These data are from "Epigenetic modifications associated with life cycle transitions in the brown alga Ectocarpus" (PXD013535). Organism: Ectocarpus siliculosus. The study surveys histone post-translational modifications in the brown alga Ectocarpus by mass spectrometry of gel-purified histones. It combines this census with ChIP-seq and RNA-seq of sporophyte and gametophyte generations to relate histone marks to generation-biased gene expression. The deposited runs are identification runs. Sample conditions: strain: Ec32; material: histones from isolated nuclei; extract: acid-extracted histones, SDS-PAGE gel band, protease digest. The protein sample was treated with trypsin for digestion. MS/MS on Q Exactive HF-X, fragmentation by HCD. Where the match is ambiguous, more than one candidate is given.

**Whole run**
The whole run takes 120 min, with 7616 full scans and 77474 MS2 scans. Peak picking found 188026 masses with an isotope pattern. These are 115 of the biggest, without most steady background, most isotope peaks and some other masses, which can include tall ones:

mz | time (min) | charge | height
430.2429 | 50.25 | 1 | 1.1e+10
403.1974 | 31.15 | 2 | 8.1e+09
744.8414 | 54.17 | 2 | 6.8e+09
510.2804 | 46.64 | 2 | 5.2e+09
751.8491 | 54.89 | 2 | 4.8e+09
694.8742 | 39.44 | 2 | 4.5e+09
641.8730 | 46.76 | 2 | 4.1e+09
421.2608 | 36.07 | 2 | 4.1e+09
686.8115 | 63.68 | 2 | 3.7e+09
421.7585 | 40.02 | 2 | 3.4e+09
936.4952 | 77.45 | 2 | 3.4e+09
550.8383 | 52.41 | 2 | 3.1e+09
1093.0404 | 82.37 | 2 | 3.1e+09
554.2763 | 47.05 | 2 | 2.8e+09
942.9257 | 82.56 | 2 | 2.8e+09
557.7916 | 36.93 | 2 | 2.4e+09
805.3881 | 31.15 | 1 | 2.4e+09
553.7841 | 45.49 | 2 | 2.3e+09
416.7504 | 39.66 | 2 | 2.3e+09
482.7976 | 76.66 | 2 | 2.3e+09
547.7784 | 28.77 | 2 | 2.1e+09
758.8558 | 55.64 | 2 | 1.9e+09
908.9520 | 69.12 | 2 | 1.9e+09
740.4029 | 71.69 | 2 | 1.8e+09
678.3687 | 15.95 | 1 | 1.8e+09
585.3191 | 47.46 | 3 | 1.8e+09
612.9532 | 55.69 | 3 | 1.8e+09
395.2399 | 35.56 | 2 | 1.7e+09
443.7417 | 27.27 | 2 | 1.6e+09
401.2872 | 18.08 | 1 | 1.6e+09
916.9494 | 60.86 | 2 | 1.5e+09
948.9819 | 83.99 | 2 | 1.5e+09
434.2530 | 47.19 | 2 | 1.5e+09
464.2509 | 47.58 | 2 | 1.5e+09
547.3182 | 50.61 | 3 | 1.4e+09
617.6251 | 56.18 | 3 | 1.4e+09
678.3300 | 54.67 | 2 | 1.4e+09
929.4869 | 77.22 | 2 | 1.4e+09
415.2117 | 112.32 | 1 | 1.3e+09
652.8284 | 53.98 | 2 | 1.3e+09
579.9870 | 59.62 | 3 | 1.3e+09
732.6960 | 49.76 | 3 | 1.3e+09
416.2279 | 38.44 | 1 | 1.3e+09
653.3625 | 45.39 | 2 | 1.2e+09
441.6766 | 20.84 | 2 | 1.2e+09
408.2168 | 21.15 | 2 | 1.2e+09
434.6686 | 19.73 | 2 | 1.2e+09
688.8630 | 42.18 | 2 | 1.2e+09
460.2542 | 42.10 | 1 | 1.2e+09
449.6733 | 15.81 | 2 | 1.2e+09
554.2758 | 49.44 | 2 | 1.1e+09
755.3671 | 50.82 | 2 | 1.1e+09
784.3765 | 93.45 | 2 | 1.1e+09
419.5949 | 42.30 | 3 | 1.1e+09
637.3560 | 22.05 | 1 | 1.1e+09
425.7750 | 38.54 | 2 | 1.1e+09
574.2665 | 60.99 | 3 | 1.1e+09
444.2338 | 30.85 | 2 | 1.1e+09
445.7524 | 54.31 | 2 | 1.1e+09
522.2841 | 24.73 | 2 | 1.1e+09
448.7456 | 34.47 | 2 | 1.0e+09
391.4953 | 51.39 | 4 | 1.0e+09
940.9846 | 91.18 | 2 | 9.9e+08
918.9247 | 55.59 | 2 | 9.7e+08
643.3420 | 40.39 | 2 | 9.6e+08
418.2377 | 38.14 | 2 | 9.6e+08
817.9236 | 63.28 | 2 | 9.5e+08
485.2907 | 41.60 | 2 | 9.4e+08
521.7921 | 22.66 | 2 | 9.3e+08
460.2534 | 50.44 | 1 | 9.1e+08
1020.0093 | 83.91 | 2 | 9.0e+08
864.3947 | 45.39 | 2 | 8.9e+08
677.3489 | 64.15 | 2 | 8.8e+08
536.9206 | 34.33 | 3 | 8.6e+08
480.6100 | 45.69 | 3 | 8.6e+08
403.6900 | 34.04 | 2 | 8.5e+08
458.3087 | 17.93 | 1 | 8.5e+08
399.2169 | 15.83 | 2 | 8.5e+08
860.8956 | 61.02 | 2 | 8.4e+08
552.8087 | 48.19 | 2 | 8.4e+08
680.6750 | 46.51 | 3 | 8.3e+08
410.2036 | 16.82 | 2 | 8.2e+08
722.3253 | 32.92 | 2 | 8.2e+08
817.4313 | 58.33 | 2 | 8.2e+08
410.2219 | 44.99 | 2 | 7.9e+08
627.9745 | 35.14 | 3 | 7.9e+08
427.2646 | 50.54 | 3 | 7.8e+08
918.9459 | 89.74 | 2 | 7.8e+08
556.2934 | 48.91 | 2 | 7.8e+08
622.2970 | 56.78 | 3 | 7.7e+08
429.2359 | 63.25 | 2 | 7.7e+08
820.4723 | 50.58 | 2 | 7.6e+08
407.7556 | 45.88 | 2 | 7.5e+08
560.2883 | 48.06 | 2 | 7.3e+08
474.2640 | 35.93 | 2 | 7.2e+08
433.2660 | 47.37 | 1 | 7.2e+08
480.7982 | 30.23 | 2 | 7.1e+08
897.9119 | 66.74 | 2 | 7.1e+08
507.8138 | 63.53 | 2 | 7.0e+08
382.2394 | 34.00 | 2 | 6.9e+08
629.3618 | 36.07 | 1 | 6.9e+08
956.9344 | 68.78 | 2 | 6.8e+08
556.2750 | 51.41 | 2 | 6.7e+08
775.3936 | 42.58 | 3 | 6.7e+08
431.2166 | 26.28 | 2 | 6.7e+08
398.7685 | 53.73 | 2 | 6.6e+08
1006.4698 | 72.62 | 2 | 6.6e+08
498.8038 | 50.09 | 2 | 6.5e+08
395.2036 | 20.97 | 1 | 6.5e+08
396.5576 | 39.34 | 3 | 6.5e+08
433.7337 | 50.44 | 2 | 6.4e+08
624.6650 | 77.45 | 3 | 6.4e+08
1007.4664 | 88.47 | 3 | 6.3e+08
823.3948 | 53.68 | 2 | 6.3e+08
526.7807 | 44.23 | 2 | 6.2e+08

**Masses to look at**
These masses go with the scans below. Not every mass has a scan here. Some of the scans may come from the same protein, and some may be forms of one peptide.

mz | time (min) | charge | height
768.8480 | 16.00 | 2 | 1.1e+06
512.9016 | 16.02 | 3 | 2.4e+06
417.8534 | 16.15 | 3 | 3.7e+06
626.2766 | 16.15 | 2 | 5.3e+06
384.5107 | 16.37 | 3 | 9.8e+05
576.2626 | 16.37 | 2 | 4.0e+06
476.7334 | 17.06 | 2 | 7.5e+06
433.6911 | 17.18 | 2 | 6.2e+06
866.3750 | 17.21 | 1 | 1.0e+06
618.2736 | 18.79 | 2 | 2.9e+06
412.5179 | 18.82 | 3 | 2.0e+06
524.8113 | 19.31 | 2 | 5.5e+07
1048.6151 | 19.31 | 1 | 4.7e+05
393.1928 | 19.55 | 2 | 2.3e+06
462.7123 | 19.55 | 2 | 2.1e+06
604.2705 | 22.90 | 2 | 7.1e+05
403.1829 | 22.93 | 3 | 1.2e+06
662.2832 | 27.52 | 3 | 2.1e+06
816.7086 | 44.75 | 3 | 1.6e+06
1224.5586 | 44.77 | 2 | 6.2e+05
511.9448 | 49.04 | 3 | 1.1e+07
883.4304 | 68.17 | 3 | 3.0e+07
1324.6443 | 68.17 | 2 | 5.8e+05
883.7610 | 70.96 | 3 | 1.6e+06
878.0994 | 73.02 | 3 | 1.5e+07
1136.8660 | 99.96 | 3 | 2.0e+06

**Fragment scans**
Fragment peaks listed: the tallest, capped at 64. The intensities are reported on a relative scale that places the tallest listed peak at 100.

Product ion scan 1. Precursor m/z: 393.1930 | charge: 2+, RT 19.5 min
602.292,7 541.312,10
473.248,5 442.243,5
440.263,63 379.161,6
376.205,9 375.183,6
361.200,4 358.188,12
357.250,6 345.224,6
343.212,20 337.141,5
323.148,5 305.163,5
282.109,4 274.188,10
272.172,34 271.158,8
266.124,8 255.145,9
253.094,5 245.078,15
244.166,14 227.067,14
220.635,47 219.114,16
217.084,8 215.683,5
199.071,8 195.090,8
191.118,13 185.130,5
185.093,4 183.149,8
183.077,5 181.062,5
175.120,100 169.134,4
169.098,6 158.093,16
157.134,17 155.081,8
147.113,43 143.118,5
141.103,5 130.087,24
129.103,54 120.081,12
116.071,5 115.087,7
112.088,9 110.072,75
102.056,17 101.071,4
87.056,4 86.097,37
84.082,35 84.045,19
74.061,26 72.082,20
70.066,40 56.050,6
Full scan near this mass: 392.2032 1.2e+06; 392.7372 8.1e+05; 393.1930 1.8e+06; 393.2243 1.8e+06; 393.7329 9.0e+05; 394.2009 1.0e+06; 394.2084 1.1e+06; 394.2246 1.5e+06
Peak annotations: 175.120: y1 +R; 272.172: y2 +P; 343.212: y3 +A; 440.263: y4 +P; 220.635: y4^2; 541.312: y5 +T; 271.158: y5^2; 245.078: b2 +ED; 158.093: y1-17; 255.145: y2-17; 227.067: b2-18; 102.056: a1; 217.084: a2; 70.066: imm. P; 74.061: imm. T; 84.045: imm. E-18; 112.088: imm. R-17
Sequences that fit:
#1 EDTPAPR [0.80]
#2 another sequence or form [0.20]
Source protein: Hyaluronan/mRNA-binding protein domain-containing protein (Esi_0378_0023, D7FZM3), if the peptide is right

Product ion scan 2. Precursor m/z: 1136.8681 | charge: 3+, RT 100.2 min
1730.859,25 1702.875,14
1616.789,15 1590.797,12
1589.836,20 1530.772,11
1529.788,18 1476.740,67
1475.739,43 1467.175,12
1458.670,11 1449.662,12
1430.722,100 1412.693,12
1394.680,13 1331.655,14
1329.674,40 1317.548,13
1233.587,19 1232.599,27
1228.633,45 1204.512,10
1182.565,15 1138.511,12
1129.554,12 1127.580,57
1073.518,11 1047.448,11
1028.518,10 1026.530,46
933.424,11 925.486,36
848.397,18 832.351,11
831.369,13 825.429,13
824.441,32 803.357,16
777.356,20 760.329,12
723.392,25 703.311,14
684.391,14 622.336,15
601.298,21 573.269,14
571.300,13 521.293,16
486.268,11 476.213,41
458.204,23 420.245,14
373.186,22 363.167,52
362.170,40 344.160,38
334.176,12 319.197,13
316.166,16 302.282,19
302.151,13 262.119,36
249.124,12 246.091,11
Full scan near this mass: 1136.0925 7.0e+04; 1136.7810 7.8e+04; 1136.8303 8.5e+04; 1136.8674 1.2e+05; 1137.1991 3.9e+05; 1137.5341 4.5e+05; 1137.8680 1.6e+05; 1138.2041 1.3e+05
Peak annotations: 319.197: y3 +TAK; 420.245: y4 +T; 521.293: y5 +T; 622.336: y6 +T; 723.392: y7 +T; 824.441: y8 +T; 925.486: y9 +T; 1026.530: y10 +T; 1127.580: y11 +T; 1228.633: y12 +T; 1329.674: y13 +T; 1430.722: y14 +T; 1529.788: y15 +V; 1730.859: y17 +NS; 362.170: b3 +(+42.01)-ATF; 476.213: b4 +N; 573.269: b5 +P; 777.356: b7 +FG; 848.397: b8 +A; 1458.670: y29-17^2; 344.160: b3-18; 458.204: b4-18; 703.311: b6-17; 760.329: b7-17; 831.369: b8-17; 334.176: a3; 249.124: TF internal; 262.119: FN internal; 302.151: PFG internal; 363.167: TFN internal; 373.186: PFGA internal; 486.268: PFGAL internal; 601.298: PFGALD internal
Sequences that fit:
#1 (+42.01)-ATFNPFGALDSDDEGVNSVTTTTTTTTTTTTAK [0.99]
Source protein: Hyaluronan/mRNA-binding protein domain-containing protein (Esi_0378_0023, D7FZM3)

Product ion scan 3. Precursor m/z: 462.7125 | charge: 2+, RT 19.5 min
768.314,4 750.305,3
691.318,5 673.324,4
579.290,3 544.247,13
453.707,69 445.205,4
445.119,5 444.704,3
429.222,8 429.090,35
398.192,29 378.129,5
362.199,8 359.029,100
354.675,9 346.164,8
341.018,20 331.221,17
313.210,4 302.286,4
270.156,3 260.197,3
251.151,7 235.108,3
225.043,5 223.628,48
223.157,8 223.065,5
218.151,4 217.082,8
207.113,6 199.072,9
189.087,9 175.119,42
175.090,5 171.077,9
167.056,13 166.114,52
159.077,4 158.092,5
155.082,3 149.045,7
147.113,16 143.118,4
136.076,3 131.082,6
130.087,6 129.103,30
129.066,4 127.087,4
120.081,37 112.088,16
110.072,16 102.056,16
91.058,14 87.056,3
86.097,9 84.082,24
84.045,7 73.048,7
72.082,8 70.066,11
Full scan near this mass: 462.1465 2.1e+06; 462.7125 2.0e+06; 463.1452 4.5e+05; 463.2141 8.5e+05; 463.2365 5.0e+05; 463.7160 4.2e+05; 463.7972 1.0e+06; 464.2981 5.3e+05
Peak annotations: 175.119: y1 +R; 331.221: y2 +R; 354.675: y5^2 +FDD; 398.192: y6^2 +S; 217.082: b2 +ES; 750.305: b6; 158.092: y1-17; 313.210: y2-18; 429.222: y3-17; 544.247: y4-17; 691.318: y5-17; 346.164: y5-17^2; 199.072: b2-18; 102.056: a1; 189.087: a2; 453.707: p-18^2; 378.129: FDD internal; 84.045: imm. E-18; 112.088: imm. R-17; 120.081: imm. F
Sequences that fit:
#1 ESFDDRR [0.90]
Source protein: Hyaluronan/mRNA-binding protein domain-containing protein (Esi_0378_0023, D7FZM3)

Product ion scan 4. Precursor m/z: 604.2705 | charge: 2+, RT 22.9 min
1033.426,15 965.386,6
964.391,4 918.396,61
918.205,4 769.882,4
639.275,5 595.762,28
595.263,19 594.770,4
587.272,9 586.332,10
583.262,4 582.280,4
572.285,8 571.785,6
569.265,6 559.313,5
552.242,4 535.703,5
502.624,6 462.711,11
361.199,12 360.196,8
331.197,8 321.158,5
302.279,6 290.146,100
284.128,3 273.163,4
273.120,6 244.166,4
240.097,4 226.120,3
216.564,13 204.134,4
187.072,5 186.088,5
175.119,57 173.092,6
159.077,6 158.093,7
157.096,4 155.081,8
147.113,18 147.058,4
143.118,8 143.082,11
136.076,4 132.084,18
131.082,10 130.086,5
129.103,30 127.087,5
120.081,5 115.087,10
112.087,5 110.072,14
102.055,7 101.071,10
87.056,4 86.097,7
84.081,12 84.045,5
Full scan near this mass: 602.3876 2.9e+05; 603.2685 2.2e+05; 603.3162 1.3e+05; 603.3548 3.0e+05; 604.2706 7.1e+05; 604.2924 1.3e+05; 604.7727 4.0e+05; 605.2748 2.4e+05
Peak annotations: 175.119: y1 +R; 290.146: y2 +D; 552.242: y4 +FD; 639.275: y5 +S; 462.711: y7^2 +RE; 155.081: b2 +GP; 284.128: b3 +E; 569.265: b5 +RE; 918.396: b8 +SFD; 1033.426: b9 +D; 158.093: y1-17; 273.120: y2-17; 127.087: a2; 595.263: p-18^2; 595.762: p-17^2; 84.045: imm. E-18; 102.055: imm. E; 112.087: imm. R-17; 120.081: imm. F
Sequences that fit:
#1 GPERESFDDR [0.98]
Source protein: Hyaluronan/mRNA-binding protein domain-containing protein (Esi_0378_0023, D7FZM3)

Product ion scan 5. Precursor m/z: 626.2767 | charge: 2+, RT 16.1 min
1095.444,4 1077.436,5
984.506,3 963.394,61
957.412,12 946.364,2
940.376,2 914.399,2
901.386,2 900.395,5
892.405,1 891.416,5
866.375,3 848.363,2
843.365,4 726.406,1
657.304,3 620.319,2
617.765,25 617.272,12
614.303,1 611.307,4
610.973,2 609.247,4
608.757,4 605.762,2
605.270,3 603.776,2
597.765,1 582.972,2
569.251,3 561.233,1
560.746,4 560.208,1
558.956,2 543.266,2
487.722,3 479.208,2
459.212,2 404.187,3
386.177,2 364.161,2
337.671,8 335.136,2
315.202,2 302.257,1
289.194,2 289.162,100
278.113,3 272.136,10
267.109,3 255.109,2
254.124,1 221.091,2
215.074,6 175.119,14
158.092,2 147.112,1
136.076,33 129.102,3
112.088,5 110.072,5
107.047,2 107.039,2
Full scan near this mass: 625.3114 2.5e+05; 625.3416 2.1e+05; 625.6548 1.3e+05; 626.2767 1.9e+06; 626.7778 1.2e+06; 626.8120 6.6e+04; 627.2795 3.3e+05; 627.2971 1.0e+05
Peak annotations: 175.119: y1 +R; 289.162: y2 +N; 404.187: y3 +D; 459.212: y8^2; 487.722: y9^2 +G; 569.251: y10^2 +Y; 597.765: y11^2 +G; 278.113: b3 +GGY; 335.136: b4 +G; 848.363: b9; 963.394: b10 +D; 1077.436: b11 +N; 158.092: y1-17; 272.136: y2-17; 386.177: y3-18; 543.266: y4-17; 657.304: y5-17; 843.365: y7-17; 900.395: y8-17; 957.412: y9-17; 479.208: y9-17^2; 560.746: y10-17^2; 560.208: b7-18; 946.364: b10-17; 617.272: p-18^2; 617.765: p-17^2; 221.091: GY internal; 112.088: imm. R-17; 136.076: imm. Y
Sequences that fit:
#1 GGYGGGENRDNR [0.95]
Source protein: Hyaluronan/mRNA-binding protein domain-containing protein (Esi_0378_0023, D7FZM3)

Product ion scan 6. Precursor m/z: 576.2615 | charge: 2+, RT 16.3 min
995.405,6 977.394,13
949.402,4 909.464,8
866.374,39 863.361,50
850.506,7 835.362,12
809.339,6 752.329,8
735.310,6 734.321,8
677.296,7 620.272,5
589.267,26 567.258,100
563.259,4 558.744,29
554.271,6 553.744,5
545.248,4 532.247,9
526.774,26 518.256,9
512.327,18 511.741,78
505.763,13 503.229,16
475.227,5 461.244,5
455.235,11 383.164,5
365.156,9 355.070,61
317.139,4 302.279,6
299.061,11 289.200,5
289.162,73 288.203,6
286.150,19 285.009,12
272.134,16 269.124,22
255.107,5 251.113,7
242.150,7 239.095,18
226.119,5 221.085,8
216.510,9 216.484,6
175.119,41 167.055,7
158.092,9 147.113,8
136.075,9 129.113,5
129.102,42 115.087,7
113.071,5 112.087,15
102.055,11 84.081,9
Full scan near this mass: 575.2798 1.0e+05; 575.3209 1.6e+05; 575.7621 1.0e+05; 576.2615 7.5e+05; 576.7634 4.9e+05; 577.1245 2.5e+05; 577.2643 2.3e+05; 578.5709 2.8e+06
Peak annotations: 175.119: y1 +R; 289.162: y2 +N; 475.227: y4 +GE; 532.247: y5 +G; 589.267: y6 +G; 752.329: y7 +Y; 866.374: y9 +GG; 511.741: y10^2 +R; 286.150: b2 +ER; 563.259: b5 +GGY; 620.272: b6 +G; 677.296: b7 +G; 734.321: b8 +G; 863.361: b9 +E; 977.394: b10 +N; 158.092: y1-17; 272.134: y2-17; 735.310: y7-17; 503.229: y10-17^2; 269.124: b2-17; 383.164: b4-17; 545.248: b5-18; 102.055: a1; 835.362: a9; 567.258: p-18^2; 112.087: imm. R-17; 129.113: imm. R; 136.075: imm. Y
Sequences that fit:
#1 ERGGYGGGENR [0.99]
Source protein: Hyaluronan/mRNA-binding protein domain-containing protein (Esi_0378_0023, D7FZM3)

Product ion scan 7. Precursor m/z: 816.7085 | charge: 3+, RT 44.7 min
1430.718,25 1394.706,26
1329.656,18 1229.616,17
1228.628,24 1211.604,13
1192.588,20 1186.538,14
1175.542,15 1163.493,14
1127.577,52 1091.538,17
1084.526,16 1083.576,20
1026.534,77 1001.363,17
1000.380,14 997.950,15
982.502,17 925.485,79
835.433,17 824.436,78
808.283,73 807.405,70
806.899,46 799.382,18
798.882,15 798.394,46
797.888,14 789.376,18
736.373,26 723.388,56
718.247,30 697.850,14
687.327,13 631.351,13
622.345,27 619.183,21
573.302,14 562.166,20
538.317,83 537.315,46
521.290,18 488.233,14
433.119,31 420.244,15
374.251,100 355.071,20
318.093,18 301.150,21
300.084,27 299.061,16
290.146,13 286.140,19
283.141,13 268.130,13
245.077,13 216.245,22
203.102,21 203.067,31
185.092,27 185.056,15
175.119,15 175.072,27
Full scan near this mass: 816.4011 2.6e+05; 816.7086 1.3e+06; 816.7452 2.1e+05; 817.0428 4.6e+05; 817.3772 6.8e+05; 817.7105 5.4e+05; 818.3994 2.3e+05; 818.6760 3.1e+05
Against scan 2, this peptide measures about 960.48 Da lighter. Shared peaks include scan 2's y7, y8, y9, y10, y11, y12, y13 and y14.
Peak annotations: 420.244: y4; 521.290: y5 +T; 622.345: y6 +T; 723.388: y7 +T; 824.436: y8 +T; 925.485: y9 +T; 1026.534: y10 +T; 1127.577: y11 +T; 1228.628: y12 +T; 1329.656: y13 +T; 1430.718: y14 +T; 203.067: b2 +DS; 318.093: b3 +D; 433.119: b4 +D; 562.166: b5 +E; 619.183: b6 +G; 718.247: b7 +V; 807.405: y8-17; 1211.604: y12-17; 185.056: b2-18; 300.084: b3-18; 1000.380: b10-18; 1001.363: b10-17; 175.072: a2; 185.092: TT-18 internal; 203.102: TT internal; 245.077: DE internal; 268.130: EGV-18 internal; 283.141: VNS-18 internal; 286.140: EGV internal; 301.150: VNS internal
Sequences that fit:
#1 DSDDEGVNSVTTTTTTTTTTTTAK [0.99]
Source protein: Hyaluronan/mRNA-binding protein domain-containing protein (Esi_0378_0023, D7FZM3)

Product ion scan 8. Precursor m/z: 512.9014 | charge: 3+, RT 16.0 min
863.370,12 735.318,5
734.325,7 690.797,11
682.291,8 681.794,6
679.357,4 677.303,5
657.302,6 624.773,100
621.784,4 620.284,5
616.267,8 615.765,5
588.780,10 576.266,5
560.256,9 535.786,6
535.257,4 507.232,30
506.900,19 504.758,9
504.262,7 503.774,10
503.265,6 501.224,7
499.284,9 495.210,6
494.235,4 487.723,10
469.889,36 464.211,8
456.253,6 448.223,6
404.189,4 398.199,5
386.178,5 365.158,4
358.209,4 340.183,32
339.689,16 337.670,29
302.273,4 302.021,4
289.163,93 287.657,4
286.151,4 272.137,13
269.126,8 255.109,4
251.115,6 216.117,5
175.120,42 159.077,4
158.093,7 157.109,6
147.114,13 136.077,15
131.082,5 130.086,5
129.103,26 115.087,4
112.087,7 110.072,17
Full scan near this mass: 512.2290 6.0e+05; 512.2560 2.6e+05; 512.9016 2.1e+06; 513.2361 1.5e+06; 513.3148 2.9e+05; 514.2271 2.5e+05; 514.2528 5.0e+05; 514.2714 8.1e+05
Against scan 5, the neutral mass is about 285.14 Da heavier. Shared peaks include scan 5's y1, y2, y3 and y9^2. Moved by the same mass: that scan's b4 to 620.284 (b6 here).
Peak annotations: 175.120: y1 +R; 289.163: y2 +N; 404.189: y3 +D; 337.670: y5^2 +NR; 487.723: y9^2; 469.889: y13^3; 286.151: b2 +ER; 620.284: b6; 677.303: b7 +G; 734.325: b8 +G; 863.370: b9 +E; 624.773: b12^2 +NRD; 681.794: b13^2 +N; 157.109: y1-18; 158.093: y1-17; 272.137: y2-17; 386.178: y3-18; 657.302: y5-17; 560.256: y10-18^2; 269.126: b2-17; 615.765: b12-18^2; 616.267: b12-17^2; 506.900: p-18^3; 507.232: p-17^3; 112.087: imm. R-17; 136.077: imm. Y; 682.291: b13^2 iso1
Sequences that fit:
#1 ERGGYGGGENRDNR [0.98]
Source protein: Hyaluronan/mRNA-binding protein domain-containing protein (Esi_0378_0023, D7FZM3)

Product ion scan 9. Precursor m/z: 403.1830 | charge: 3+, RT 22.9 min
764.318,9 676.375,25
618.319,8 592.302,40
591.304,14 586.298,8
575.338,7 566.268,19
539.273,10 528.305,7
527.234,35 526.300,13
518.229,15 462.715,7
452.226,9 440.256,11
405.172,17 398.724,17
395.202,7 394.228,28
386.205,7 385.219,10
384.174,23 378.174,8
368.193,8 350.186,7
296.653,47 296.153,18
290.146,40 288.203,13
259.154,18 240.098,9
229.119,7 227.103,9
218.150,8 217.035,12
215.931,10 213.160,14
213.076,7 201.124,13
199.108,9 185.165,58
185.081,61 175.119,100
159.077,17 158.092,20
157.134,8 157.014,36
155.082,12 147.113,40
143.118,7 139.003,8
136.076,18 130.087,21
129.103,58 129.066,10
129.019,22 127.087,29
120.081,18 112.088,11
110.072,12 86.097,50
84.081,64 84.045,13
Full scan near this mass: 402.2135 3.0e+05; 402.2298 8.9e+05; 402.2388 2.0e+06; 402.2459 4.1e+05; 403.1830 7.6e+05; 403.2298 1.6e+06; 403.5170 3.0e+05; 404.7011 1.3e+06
Same neutral mass as scan 4, in a different charge state and at about the same time. Shared peaks include that scan's b2, y1, y2 and y7^2.
Peak annotations: 175.119: y1 +R; 290.146: y2 +D; 405.172: y3 +D; 462.715: y7^2; 527.234: y8^2 +E; 384.174: y9^3 +P; 155.082: b2 +GP; 158.092: y1-17; 518.229: y8-18^2; 127.087: a2; 84.045: imm. E-18; 112.088: imm. R-17; 120.081: imm. F
Sequences that fit:
#1 GPERESFDDR [0.99]
Source protein: Hyaluronan/mRNA-binding protein domain-containing protein (Esi_0378_0023, D7FZM3)

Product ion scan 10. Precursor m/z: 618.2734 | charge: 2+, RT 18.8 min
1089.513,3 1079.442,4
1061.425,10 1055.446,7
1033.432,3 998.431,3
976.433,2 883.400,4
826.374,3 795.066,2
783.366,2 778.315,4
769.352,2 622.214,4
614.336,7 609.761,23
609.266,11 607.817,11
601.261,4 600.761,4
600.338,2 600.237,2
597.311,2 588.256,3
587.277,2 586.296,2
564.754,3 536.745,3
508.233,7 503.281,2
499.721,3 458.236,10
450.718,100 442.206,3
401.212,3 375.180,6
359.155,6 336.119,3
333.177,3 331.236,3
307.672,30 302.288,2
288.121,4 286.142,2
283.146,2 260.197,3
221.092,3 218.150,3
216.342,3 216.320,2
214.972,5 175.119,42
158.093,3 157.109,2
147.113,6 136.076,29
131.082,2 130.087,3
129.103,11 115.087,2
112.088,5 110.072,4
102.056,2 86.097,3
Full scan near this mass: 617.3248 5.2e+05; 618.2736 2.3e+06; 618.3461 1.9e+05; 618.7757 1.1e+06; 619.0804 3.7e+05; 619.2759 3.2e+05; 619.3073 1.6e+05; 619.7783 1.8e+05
Peak annotations: 175.119: y1 +R; 401.212: y3 +PE; 458.236: y4 +G; 614.336: y5 +R; 450.718: y9^2; 508.233: y10^2 +D; 536.745: y11^2 +G; 221.092: b2 +YG; 336.119: b3 +D; 622.214: b7; 778.315: b8 +R; 1061.425: b11 +GPE; 157.109: y1-18; 158.093: y1-17; 597.311: y5-17; 769.352: y7-17; 826.374: y8-17; 883.400: y9-17; 442.206: y9-17^2; 998.431: y10-17; 499.721: y10-17^2; 1055.446: y11-17; 1033.432: a11; 609.266: p-18^2; 609.761: p-17^2; 102.056: imm. E; 112.088: imm. R-17; 136.076: imm. Y
Sequences that fit:
#1 YGDGGGDRGPER [0.99]
Source protein: Hyaluronan/mRNA-binding protein domain-containing protein (Esi_0378_0023, D7FZM3)

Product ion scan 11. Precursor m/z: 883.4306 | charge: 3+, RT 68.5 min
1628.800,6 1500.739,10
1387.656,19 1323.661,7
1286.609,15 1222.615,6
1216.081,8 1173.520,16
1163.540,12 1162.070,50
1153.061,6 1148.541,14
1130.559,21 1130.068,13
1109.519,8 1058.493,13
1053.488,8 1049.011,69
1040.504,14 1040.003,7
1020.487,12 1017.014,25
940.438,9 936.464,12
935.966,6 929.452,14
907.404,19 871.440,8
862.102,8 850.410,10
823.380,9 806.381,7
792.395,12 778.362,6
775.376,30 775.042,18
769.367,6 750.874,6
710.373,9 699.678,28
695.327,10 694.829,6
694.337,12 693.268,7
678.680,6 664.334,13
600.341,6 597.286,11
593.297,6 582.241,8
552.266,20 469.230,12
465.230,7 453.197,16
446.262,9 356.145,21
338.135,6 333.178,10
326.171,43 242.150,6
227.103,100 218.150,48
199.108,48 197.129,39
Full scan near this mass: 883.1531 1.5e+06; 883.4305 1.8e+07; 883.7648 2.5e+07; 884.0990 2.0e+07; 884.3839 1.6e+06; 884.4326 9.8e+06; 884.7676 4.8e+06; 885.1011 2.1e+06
Peak annotations: 218.150: y2 +AK; 333.178: y3 +D; 446.262: y4 +L; 593.297: y5 +M(+15.99); 664.334: y6 +A; 792.395: y7 +Q; 929.452: y8 +H; 465.230: y8^2; 1058.493: y9 +E; 1173.520: y10 +D; 1286.609: y11 +L; 1387.656: y12 +T; 694.337: y12^2; 1500.739: y13 +L; 750.874: y13^2; 1628.800: y14 +Q; 871.440: y15^2 +I; 935.966: y16^2 +E; 1049.011: y18^2 +PE; 1162.070: y20^2 +PE; 775.042: y20^3; 850.410: y22^3 +PE; 197.129: b2 +VP; 326.171: b3 +E; 552.266: b5 +PE; 778.362: b7 +PE; 907.404: b8 +E; 1020.487: b9 +I; 1148.541: b10 +Q; 1216.081: b21^2; 600.341: y6-64; 775.376: y7-17; 1109.519: y10-64; 1222.615: y11-64; 1323.661: y12-64; 806.381: y14-17^2; 1017.014: y18-64^2; 1040.003: y18-18^2; 1040.504: y18-17^2; 1130.068: y20-64^2; 1153.061: y20-18^2; 862.102: p-64^3; 199.108: PE-28 internal; 227.103: PE internal; 242.150: IQ internal; 338.135: EPE-18 internal; 356.145: EPE internal; 453.197: PEPE internal; 469.230: PEEI internal; 582.241: PEPEE internal; 597.286: PEEIQ internal; 695.327: PEPEEI internal; 710.373: PEEIQL internal; 936.464: y16^2 iso1
Sequences that fit:
#1 VPEPEPEEIQLTLDEHQAM(+15.99)LDAK [0.98]
Source protein: Hyaluronan/mRNA-binding protein domain-containing protein (Esi_0378_0023, D7FZM3)

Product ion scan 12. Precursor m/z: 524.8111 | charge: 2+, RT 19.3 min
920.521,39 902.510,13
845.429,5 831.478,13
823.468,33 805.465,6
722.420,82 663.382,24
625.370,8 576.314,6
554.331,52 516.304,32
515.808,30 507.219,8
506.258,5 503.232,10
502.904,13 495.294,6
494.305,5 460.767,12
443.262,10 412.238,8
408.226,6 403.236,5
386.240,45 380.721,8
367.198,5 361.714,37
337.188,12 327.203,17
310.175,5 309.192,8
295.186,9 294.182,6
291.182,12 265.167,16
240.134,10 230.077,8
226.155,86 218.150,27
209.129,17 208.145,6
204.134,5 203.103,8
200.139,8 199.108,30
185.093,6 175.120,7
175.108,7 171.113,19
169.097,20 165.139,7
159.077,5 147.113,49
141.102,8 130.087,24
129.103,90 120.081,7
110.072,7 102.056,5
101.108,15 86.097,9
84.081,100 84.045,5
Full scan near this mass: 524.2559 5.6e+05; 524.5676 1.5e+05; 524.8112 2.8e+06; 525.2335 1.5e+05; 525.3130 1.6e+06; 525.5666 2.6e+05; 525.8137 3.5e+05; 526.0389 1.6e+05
Peak annotations: 147.113: y1 +K; 218.150: y2 +A; 386.240: y4 +PA; 554.331: y6 +PA; 625.370: y7 +A; 722.420: y8 +P; 361.714: y8^2; 823.468: y9 +T; 412.238: y9^2; 920.521: y10 +P; 460.767: y10^2; 226.155: b2 +KP; 327.203: b3 +T; 495.294: b5 +PA; 663.382: b7 +PA; 380.721: b8^2 +P; 831.478: b9 +A; 902.510: b10 +A; 129.103: y1-18; 130.087: y1-17; 200.139: y2-18; 805.465: y9-18; 403.236: y9-18^2; 208.145: b2-18; 209.129: b2-17; 309.192: b3-18; 310.175: b3-17; 101.108: a1; 515.808: p-18^2; 141.102: PA-28 internal; 169.097: PA internal; 171.113: PT-28 internal; 199.108: PT internal; 240.134: APA internal; 337.188: PAPA internal; 367.198: PTPA internal; 408.226: PAPAA internal; 84.081: imm. K-17
Sequences that fit:
#1 KPTPAPAPAAK [0.99]
Source protein: Hyaluronan/mRNA-binding protein domain-containing protein (Esi_0378_0023, D7FZM3)

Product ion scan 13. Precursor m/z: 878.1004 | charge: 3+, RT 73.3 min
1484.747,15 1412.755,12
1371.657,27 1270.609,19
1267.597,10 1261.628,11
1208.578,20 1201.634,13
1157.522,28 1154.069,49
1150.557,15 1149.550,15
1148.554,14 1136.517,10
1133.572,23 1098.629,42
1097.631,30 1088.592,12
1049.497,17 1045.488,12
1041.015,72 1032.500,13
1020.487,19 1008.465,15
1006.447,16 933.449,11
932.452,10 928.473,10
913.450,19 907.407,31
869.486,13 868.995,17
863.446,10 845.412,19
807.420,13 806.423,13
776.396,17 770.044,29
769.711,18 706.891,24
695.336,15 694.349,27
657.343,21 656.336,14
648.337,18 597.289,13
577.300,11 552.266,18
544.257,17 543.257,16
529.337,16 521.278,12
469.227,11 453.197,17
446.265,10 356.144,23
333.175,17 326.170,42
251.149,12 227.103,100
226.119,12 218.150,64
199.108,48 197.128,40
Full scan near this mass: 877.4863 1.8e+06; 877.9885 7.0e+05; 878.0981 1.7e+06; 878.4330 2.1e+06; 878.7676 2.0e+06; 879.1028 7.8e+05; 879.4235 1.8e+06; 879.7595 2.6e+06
Relative to scan 11, the neutral mass is about 15.99 Da lighter. Recurring here: that scan's b3, b5, b8, b9, b10, y2, y3 and y4. Moved by the same mass: that scan's y5 to 577.300, y6 to 648.337, y7 to 776.396, y8 to 913.450, y10 to 1157.522.
Peak annotations: 218.150: y2 +AK; 333.175: y3 +D; 446.265: y4 +L; 577.300: y5 +M; 648.337: y6 +A; 776.396: y7 +Q; 913.450: y8 +H; 1157.522: y10 +DE; 1270.609: y11 +L; 1371.657: y12 +T; 1484.747: y13 +L; 863.446: y15^2 +IQ; 1041.015: y18^2 +PEE; 1154.069: y20^2 +PE; 769.711: y20^3; 197.128: b2 +VP; 326.170: b3 +E; 552.266: b5 +PE; 907.407: b8 +PEE; 1020.487: b9 +I; 1148.554: b10 +Q; 1261.628: b11 +L; 1150.557: b20^2; 1032.500: y18-17^2; 199.108: PE-28 internal; 227.103: PE internal; 356.144: EPE internal; 453.197: PEPE internal; 469.227: PEEI internal; 597.289: PEEIQ internal; 770.044: y20^3 iso1; 1149.550: b10 iso1
Sequences that fit:
#1 VPEPEPEEIQLTLDEHQAMLDAK [0.98]
Source protein: Hyaluronan/mRNA-binding protein domain-containing protein (Esi_0378_0023, D7FZM3)

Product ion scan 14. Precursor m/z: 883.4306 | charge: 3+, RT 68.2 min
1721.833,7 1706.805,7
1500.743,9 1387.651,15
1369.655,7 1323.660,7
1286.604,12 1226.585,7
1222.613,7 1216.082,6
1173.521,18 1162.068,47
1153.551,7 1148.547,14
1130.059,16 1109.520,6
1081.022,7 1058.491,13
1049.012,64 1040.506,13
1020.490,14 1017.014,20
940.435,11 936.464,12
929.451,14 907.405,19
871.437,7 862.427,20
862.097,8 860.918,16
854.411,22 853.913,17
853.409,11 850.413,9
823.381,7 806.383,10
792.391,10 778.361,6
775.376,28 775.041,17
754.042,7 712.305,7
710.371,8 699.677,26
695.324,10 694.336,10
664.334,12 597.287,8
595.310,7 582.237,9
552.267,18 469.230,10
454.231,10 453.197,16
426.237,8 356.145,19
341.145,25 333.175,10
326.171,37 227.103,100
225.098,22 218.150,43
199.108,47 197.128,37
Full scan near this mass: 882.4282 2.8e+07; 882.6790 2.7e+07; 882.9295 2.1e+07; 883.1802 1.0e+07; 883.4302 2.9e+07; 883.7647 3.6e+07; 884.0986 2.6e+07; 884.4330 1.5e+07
Same precursor as scan 11 and at about the same time. Shared peaks include scan 11's y12, y12^2, y13, y15^2, y18^2, y20^2, y20^3 and y22^3.
Peak annotations: 218.150: y2 +AK; 333.175: y3 +D; 664.334: y6 +AM(+15.99)L; 792.391: y7 +Q; 929.451: y8 +H; 1058.491: y9 +E; 1173.521: y10 +D; 1286.604: y11 +L; 1387.651: y12 +T; 694.336: y12^2; 1500.743: y13 +L; 871.437: y15^2 +IQ; 1049.012: y18^2 +PEE; 1162.068: y20^2 +PE; 775.041: y20^3; 1226.585: y21^2 +E; 850.413: y22^3 +P; 197.128: b2 +VP; 326.171: b3 +E; 552.267: b5 +PE; 778.361: b7 +PE; 907.405: b8 +E; 1020.490: b9 +I; 1148.547: b10 +Q; 1109.520: y10-64; 1222.613: y11-64; 1323.660: y12-64; 806.383: y14-17^2; 1017.014: y18-64^2; 1040.506: y18-17^2; 1130.059: y20-64^2; 1153.551: y20-17^2; 862.097: p-64^3; 199.108: PE-28 internal; 227.103: PE internal; 356.145: EPE internal; 453.197: PEPE internal; 469.230: PEEI internal; 582.237: PEPEE internal; 597.287: PEEIQ internal; 695.324: PEPEEI internal; 710.371: PEEIQL internal; 775.376: y20^3 iso1; 862.427: p-64^3 iso1
Sequences that fit:
#1 VPEPEPEEIQLTLDEHQAM(+15.99)LDAK [0.98]
Source protein: Hyaluronan/mRNA-binding protein domain-containing protein (Esi_0378_0023, D7FZM3)

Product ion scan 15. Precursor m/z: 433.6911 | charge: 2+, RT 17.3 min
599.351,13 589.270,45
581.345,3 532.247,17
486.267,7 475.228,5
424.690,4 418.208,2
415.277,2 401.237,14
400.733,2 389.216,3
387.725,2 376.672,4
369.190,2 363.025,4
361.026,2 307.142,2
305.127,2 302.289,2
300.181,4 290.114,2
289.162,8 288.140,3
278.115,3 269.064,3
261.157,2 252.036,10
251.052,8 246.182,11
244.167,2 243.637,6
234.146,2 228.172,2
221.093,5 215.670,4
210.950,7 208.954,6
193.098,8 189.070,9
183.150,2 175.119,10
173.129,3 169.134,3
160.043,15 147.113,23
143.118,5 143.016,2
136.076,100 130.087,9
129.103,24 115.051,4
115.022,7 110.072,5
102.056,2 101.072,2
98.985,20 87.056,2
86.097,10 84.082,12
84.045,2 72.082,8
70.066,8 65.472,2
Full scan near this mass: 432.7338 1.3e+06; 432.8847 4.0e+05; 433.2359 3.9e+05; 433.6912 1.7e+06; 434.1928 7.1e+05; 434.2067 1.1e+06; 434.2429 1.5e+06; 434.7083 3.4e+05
Relative to scan 6, the neutral mass is about 285.14 Da lighter. Shared peaks include scan 6's y1, y2, y4, y5 and y6. Moved by the same mass: scan 6's b5 to 278.115 (b3 here).
Peak annotations: 175.119: y1 +R; 289.162: y2 +N; 418.208: y3 +E; 475.228: y4 +G; 532.247: y5 +G; 589.270: y6 +G; 376.672: y7^2 +Y; 115.051: b2 +GG; 278.115: b3 +Y; 87.056: a2; 424.690: p-18^2; 84.045: imm. E-18; 102.056: imm. E; 136.076: imm. Y
Sequences that fit:
#1 GGYGGGENR [0.95]
Source protein: Hyaluronan/mRNA-binding protein domain-containing protein (Esi_0378_0023, D7FZM3)

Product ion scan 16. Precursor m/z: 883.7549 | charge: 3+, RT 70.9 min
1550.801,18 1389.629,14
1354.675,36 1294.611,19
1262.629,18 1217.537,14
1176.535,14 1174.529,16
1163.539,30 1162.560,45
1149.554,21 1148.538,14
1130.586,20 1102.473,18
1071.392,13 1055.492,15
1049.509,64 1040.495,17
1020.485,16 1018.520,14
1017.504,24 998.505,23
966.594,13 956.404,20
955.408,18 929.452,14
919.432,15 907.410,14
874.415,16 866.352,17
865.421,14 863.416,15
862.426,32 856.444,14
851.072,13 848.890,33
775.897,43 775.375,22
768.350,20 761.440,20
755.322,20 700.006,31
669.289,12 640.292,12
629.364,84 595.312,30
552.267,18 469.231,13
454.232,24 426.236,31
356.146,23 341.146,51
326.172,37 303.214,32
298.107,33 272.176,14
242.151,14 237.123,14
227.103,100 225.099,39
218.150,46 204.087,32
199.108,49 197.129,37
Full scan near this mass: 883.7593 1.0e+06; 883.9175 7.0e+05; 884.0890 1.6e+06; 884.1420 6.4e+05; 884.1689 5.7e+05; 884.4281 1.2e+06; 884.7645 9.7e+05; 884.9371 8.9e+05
Relative to scan 11, this peptide measures about 0.97 Da heavier. Recurring here: that scan's b2, b3, b5, b8, b9, y2 and y8. Shifted by that mass, divided by the ion's charge: that scan's y18^2 to 1049.509, y20^2 to 1162.560.
Peak annotations: 218.150: y2 +AK; 929.452: y8; 1049.509: y18^2; 1162.560: y20^2 +PE; 197.129: b2 +VP; 326.172: b3 +E; 552.267: b5 +PE; 907.410: b8 +PEE; 1020.485: b9 +I; 1262.629: b11 +Q(+0.98)L; 775.375: y7-17; 1040.495: y9-18; 863.416: y15-17^2; 1017.504: y18-64^2; 862.426: p-64^3; 356.146: EPE internal; 469.231: PEEI internal
Sequences that fit:
#1 VPEPEPEEIQ(+0.98)LTLDEHQAM(+15.99)LDAK [0.55]
#2 another sequence or form [0.45]
Source protein: Hyaluronan/mRNA-binding protein domain-containing protein (Esi_0378_0023, D7FZM3), if the peptide is right

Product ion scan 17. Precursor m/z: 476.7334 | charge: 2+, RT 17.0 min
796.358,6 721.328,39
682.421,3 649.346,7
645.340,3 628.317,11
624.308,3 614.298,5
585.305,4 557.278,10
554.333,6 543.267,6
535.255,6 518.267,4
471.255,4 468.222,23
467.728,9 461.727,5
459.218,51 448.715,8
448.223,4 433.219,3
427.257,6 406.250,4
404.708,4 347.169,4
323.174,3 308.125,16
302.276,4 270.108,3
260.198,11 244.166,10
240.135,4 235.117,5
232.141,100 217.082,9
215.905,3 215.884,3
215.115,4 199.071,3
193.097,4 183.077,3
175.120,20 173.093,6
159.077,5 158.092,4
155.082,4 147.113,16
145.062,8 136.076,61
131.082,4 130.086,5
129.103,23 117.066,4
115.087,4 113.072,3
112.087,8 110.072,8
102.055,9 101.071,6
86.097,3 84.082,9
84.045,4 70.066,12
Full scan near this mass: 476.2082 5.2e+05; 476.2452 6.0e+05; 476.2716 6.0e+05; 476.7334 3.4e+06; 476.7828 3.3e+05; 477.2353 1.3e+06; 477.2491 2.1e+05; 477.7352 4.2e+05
Peak annotations: 175.120: y1 +R; 232.141: y2 +G; 347.169: y3 +D; 645.340: y6 +AGR(+14.02); 323.174: y6^2; 404.708: y7^2 +Y; 433.219: y8^2 +G; 145.062: b2 +SG; 308.125: b3 +Y; 721.328: b7; 158.092: y1-17; 215.115: y2-17; 557.278: y5-17; 628.317: y6-17; 117.066: a2; 467.728: p-18^2; 468.222: p-17^2; 112.087: imm. R-17; 136.076: imm. Y
Sequences that fit:
#1 SGYAGR(+14.02)DGR [0.80]
#2 SGYAGRD(+14.02)GR [0.05]
#3 another sequence or form [0.15]
Source protein: Hyaluronan/mRNA-binding protein domain-containing protein (Esi_0378_0023, D7FZM3)

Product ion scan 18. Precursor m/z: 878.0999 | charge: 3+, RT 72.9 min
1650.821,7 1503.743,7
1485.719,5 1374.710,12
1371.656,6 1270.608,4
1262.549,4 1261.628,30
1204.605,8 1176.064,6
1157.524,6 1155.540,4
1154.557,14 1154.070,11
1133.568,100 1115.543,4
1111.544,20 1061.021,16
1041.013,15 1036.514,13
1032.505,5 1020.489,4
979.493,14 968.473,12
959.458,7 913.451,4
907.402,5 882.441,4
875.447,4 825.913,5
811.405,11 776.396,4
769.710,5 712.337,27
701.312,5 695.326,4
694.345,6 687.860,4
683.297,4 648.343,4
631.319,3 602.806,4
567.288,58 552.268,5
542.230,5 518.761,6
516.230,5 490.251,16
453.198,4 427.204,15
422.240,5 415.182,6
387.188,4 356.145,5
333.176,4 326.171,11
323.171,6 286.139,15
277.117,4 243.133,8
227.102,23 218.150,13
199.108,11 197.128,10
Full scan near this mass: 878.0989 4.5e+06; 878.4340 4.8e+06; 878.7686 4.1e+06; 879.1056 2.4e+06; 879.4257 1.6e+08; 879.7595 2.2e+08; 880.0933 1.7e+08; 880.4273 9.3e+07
The same precursor as scan 13 and at about the same time. Recurring here: that scan's y7, y8, y10, y11, y12, y18^2, y20^2 and y20^3.
Peak annotations: 218.150: y2 +AK; 333.176: y3 +D; 648.343: y6 +AML; 776.396: y7 +Q; 913.451: y8 +H; 1157.524: y10 +DE; 1270.608: y11 +L; 1371.656: y12 +T; 1041.013: y18^2; 1154.070: y20^2 +PE; 769.710: y20^3; 197.128: b2 +VP; 326.171: b3 +E; 552.268: b5 +PE; 907.402: b8 +PEE; 1020.489: b9 +I; 1261.628: b11 +QL; 1032.505: y18-17^2; 356.145: EPE internal; 453.198: PEPE internal; 695.326: PEPEEI internal
Sequences that fit:
#1 VPEPEPEEIQLTLDEHQAMLDAK [0.99]
Source protein: Hyaluronan/mRNA-binding protein domain-containing protein (Esi_0378_0023, D7FZM3)

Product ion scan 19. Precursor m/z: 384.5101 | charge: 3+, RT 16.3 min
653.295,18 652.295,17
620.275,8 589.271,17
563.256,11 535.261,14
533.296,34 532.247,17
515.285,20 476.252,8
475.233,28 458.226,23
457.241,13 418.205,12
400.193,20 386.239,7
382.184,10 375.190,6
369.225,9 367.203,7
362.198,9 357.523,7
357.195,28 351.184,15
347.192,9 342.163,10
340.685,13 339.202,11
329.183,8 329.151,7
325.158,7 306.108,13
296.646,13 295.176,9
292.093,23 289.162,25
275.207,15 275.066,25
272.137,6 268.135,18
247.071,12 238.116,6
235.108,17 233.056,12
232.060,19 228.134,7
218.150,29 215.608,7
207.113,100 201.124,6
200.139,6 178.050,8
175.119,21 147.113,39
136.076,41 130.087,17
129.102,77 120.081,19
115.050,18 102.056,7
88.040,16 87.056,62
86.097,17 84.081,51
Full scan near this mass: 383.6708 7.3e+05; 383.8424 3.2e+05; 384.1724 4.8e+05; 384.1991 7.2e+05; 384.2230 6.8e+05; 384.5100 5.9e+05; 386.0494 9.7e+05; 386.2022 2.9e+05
The same neutral mass as scan 6, in a different charge state and at about the same time. Shared peaks include that scan's b5, b6, y1, y2, y5 and y6.
Peak annotations: 175.119: y1 +R; 289.162: y2 +N; 418.205: y3 +E; 238.116: y4^2 +G; 532.247: y5 +G; 589.271: y6 +G; 400.193: b4; 563.256: b5 +Y; 620.275: b6 +G; 272.137: y2-17; 325.158: b3-18; 382.184: b4-18; 102.056: a1; 535.261: a5; 87.056: imm. N; 136.076: imm. Y
Sequences that fit:
#1 ERGGYGGGENR [0.99]
Source protein: Hyaluronan/mRNA-binding protein domain-containing protein (Esi_0378_0023, D7FZM3)

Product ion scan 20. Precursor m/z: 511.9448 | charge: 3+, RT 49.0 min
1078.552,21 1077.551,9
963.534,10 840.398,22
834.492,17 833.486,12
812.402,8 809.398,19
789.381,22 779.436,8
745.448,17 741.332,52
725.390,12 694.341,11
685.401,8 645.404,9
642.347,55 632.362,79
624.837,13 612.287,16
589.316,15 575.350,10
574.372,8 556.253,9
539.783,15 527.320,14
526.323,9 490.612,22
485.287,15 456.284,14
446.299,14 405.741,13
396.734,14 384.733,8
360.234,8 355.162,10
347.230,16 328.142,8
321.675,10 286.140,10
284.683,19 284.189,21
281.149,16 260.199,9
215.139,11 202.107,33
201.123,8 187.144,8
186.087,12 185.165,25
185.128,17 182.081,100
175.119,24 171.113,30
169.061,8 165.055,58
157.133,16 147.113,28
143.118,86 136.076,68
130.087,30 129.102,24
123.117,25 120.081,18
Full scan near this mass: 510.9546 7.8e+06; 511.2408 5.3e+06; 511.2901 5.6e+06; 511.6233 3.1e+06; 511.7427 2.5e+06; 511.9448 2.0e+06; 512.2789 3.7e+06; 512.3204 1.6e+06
Peak annotations: 147.113: y1 +K; 260.199: y2 +I; 347.230: y3 +S; 446.299: y4 +V; 575.350: y5 +E; 632.362: y6 +G; 745.448: y7 +I; 1078.552: y10 +ADM(+15.99); 539.783: y10^2; 456.284: b4; 527.320: b5 +A; 642.347: b6 +D; 321.675: b6^2; 789.381: b7 +M(+15.99); 129.102: y1-18; 130.087: y1-17; 215.139: y4-17^2; 725.390: b7-64; 490.612: p-64^3; 286.140: GEV internal
Sequences that fit:
#1 AK(+14.02)ELADM(+15.99)IGEVSIK [0.60]
#2 AKE(+14.02)LADM(+15.99)IGEVSIK [0.30]
#3 another sequence or form [0.10]
Source protein: Hyaluronan/mRNA-binding protein domain-containing protein (Esi_0378_0023, D7FZM3)

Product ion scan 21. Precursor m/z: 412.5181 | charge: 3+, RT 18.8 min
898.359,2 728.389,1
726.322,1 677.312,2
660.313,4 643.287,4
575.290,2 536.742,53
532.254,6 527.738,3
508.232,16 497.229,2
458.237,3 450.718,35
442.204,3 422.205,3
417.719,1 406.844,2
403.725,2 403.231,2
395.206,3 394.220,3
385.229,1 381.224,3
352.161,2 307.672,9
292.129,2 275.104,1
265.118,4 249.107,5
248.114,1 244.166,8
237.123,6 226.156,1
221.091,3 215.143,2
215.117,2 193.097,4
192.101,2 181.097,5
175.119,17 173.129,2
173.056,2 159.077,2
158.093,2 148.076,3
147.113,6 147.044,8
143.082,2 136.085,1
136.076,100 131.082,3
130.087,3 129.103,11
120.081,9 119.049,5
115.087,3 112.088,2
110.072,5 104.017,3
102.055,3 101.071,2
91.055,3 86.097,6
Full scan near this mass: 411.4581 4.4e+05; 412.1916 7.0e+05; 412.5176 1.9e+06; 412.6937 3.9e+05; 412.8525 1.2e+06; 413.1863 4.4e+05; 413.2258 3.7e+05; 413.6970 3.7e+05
Same neutral mass as scan 10, in a different charge state and at about the same time. Shared peaks include that scan's b2, y1, y4, y9^2, y10^2 and y11^2.
Peak annotations: 175.119: y1 +R; 458.237: y4 +GPE; 307.672: y5^2 +R; 422.205: y8^2 +GGD; 450.718: y9^2 +G; 508.232: y10^2 +D; 536.742: y11^2 +G; 221.091: b2 +YG; 158.093: y1-17; 442.204: y9-17^2; 527.738: y11-18^2; 193.097: a2; 406.844: p-17^3; 173.056: GD internal; 102.055: imm. E; 112.088: imm. R-17; 136.076: imm. Y
Sequences that fit:
#1 YGDGGGDRGPER [0.99]
Source protein: Hyaluronan/mRNA-binding protein domain-containing protein (Esi_0378_0023, D7FZM3)

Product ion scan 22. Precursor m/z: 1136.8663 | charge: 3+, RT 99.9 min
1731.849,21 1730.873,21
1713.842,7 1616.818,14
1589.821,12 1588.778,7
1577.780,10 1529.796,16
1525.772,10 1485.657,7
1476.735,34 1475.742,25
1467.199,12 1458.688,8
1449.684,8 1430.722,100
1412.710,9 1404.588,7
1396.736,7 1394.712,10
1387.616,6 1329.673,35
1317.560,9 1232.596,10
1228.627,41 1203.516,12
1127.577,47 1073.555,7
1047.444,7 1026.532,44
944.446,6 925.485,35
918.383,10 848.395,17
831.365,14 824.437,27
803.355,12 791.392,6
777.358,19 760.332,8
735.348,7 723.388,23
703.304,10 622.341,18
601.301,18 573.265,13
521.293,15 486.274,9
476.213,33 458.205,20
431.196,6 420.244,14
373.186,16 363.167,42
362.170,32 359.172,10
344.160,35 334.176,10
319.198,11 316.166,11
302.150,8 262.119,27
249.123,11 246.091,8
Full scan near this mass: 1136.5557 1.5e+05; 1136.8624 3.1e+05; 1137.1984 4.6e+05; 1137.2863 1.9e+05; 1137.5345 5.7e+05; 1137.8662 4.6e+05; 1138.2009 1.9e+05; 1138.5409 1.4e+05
Same precursor as scan 2 and at about the same time. The peaks in common include that scan's y9, y10, y11, y12, y13, y14, y15 and y17.
Peak annotations: 319.198: y3 +TAK; 420.244: y4 +T; 521.293: y5 +T; 622.341: y6 +T; 723.388: y7 +T; 824.437: y8 +T; 925.485: y9 +T; 1026.532: y10 +T; 1127.577: y11 +T; 1228.627: y12 +T; 1329.673: y13 +T; 1430.722: y14 +T; 1529.796: y15 +V; 1616.818: y16 +S; 1730.873: y17 +N; 1467.199: y29^2; 362.170: b3 +(+42.01)-ATF; 476.213: b4 +N; 573.265: b5 +P; 777.358: b7 +FG; 848.395: b8 +A; 1412.710: y14-18; 1713.842: y17-17; 1458.688: y29-17^2; 344.160: b3-18; 458.205: b4-18; 703.304: b6-17; 760.332: b7-17; 831.365: b8-17; 944.446: b9-17; 334.176: a3; 249.123: TF internal; 262.119: FN internal; 302.150: PFG internal; 359.172: FNP internal; 363.167: TFN internal; 373.186: PFGA internal; 486.274: PFGAL internal; 601.301: PFGALD internal
Sequences that fit:
#1 (+42.01)-ATFNPFGALDSDDEGVNSVTTTTTTTTTTTTAK [0.99]
Source protein: Hyaluronan/mRNA-binding protein domain-containing protein (Esi_0378_0023, D7FZM3)

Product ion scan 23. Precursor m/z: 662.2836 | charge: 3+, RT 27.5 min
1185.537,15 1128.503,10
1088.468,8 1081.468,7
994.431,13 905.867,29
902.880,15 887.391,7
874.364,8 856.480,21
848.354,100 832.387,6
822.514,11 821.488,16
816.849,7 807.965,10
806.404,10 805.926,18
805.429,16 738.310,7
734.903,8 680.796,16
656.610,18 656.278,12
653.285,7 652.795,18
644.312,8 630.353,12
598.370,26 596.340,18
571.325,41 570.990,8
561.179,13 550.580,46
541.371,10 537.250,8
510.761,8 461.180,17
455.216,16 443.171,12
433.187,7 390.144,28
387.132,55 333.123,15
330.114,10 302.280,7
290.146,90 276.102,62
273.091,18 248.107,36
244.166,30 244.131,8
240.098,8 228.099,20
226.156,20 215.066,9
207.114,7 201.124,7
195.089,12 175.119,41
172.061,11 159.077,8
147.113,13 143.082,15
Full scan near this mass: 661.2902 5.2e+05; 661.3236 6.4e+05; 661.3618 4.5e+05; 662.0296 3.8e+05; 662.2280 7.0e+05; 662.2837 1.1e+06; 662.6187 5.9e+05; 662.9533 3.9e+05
Peak annotations: 175.119: y1 +R; 290.146: y2 +D; 550.580: y15^3; 848.354: b16^2; 905.867: b17^2 +D; 816.849: y15-17^2; 874.364: y16-17^2; 902.880: y17-17^2; 656.278: p-18^3; 656.610: p-17^3
Sequences that fit:
#1 YGDGGGDRGPERESFDDR [0.60]
#2 another sequence or form [0.40]
Source protein: Hyaluronan/mRNA-binding protein domain-containing protein (Esi_0378_0023, D7FZM3), if the peptide is right

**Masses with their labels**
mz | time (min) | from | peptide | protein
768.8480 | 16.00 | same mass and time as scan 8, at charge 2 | ERGGYGGGENRDNR | Hyaluronan/mRNA-binding protein domain-containing protein (D7FZM3)
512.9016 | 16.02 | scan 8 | ERGGYGGGENRDNR | Hyaluronan/mRNA-binding protein domain-containing protein (D7FZM3)
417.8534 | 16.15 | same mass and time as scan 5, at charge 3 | GGYGGGENRDNR | Hyaluronan/mRNA-binding protein domain-containing protein (D7FZM3)
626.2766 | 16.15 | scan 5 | GGYGGGENRDNR | Hyaluronan/mRNA-binding protein domain-containing protein (D7FZM3)
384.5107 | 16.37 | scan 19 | ERGGYGGGENR | Hyaluronan/mRNA-binding protein domain-containing protein (D7FZM3)
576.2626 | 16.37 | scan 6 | ERGGYGGGENR | Hyaluronan/mRNA-binding protein domain-containing protein (D7FZM3)
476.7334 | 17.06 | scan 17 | SGYAGR(+14.02)DGR (site uncertain) | Hyaluronan/mRNA-binding protein domain-containing protein (D7FZM3)
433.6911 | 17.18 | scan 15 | GGYGGGENR | Hyaluronan/mRNA-binding protein domain-containing protein (D7FZM3)
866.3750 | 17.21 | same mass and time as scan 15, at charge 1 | GGYGGGENR | Hyaluronan/mRNA-binding protein domain-containing protein (D7FZM3)
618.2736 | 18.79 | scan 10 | YGDGGGDRGPER | Hyaluronan/mRNA-binding protein domain-containing protein (D7FZM3)
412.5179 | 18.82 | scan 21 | YGDGGGDRGPER | Hyaluronan/mRNA-binding protein domain-containing protein (D7FZM3)
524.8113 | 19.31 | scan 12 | KPTPAPAPAAK | Hyaluronan/mRNA-binding protein domain-containing protein (D7FZM3)
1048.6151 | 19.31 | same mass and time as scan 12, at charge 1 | KPTPAPAPAAK | Hyaluronan/mRNA-binding protein domain-containing protein (D7FZM3)
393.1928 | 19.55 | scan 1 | EDTPAPR (uncertain) | Hyaluronan/mRNA-binding protein domain-containing protein (D7FZM3), if the peptide is right
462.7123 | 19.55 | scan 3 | ESFDDRR | Hyaluronan/mRNA-binding protein domain-containing protein (D7FZM3)
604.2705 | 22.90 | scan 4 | GPERESFDDR | Hyaluronan/mRNA-binding protein domain-containing protein (D7FZM3)
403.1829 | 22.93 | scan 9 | GPERESFDDR | Hyaluronan/mRNA-binding protein domain-containing protein (D7FZM3)
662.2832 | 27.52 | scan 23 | YGDGGGDRGPERESFDDR (uncertain) | Hyaluronan/mRNA-binding protein domain-containing protein (D7FZM3), if the peptide is right
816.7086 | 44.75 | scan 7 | DSDDEGVNSVTTTTTTTTTTTTAK | Hyaluronan/mRNA-binding protein domain-containing protein (D7FZM3)
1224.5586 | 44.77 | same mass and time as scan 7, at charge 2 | DSDDEGVNSVTTTTTTTTTTTTAK | Hyaluronan/mRNA-binding protein domain-containing protein (D7FZM3)
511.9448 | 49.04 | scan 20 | AK(+14.02)ELADM(+15.99)IGEVSIK (site uncertain) | Hyaluronan/mRNA-binding protein domain-containing protein (D7FZM3)
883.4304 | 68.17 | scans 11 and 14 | VPEPEPEEIQLTLDEHQAM(+15.99)LDAK | Hyaluronan/mRNA-binding protein domain-containing protein (D7FZM3)
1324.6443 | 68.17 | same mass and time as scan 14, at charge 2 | VPEPEPEEIQLTLDEHQAM(+15.99)LDAK | Hyaluronan/mRNA-binding protein domain-containing protein (D7FZM3)
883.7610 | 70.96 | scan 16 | VPEPEPEEIQ(+0.98)LTLDEHQAM(+15.99)LDAK (uncertain) | Hyaluronan/mRNA-binding protein domain-containing protein (D7FZM3), if the peptide is right
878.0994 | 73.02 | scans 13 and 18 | VPEPEPEEIQLTLDEHQAMLDAK | Hyaluronan/mRNA-binding protein domain-containing protein (D7FZM3)
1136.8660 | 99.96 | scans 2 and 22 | (+42.01)-ATFNPFGALDSDDEGVNSVTTTTTTTTTTTTAK | Hyaluronan/mRNA-binding protein domain-containing protein (D7FZM3)

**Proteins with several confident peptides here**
- Scans 2, 3, 4, 5, 6, 7, 8, 9, 10, 11, 12, 13, 14, 15, 17, 18, 19, 20, 21 and 22: 13 peptides of Hyaluronan/mRNA-binding protein domain-containing protein (Esi_0378_0023, D7FZM3). These scans cover residues 2-34, 41-51, 86-104, 106-119, 126-134 and 275-311 of its 488 residues. Scans 1, 16 and 23 may belong here too.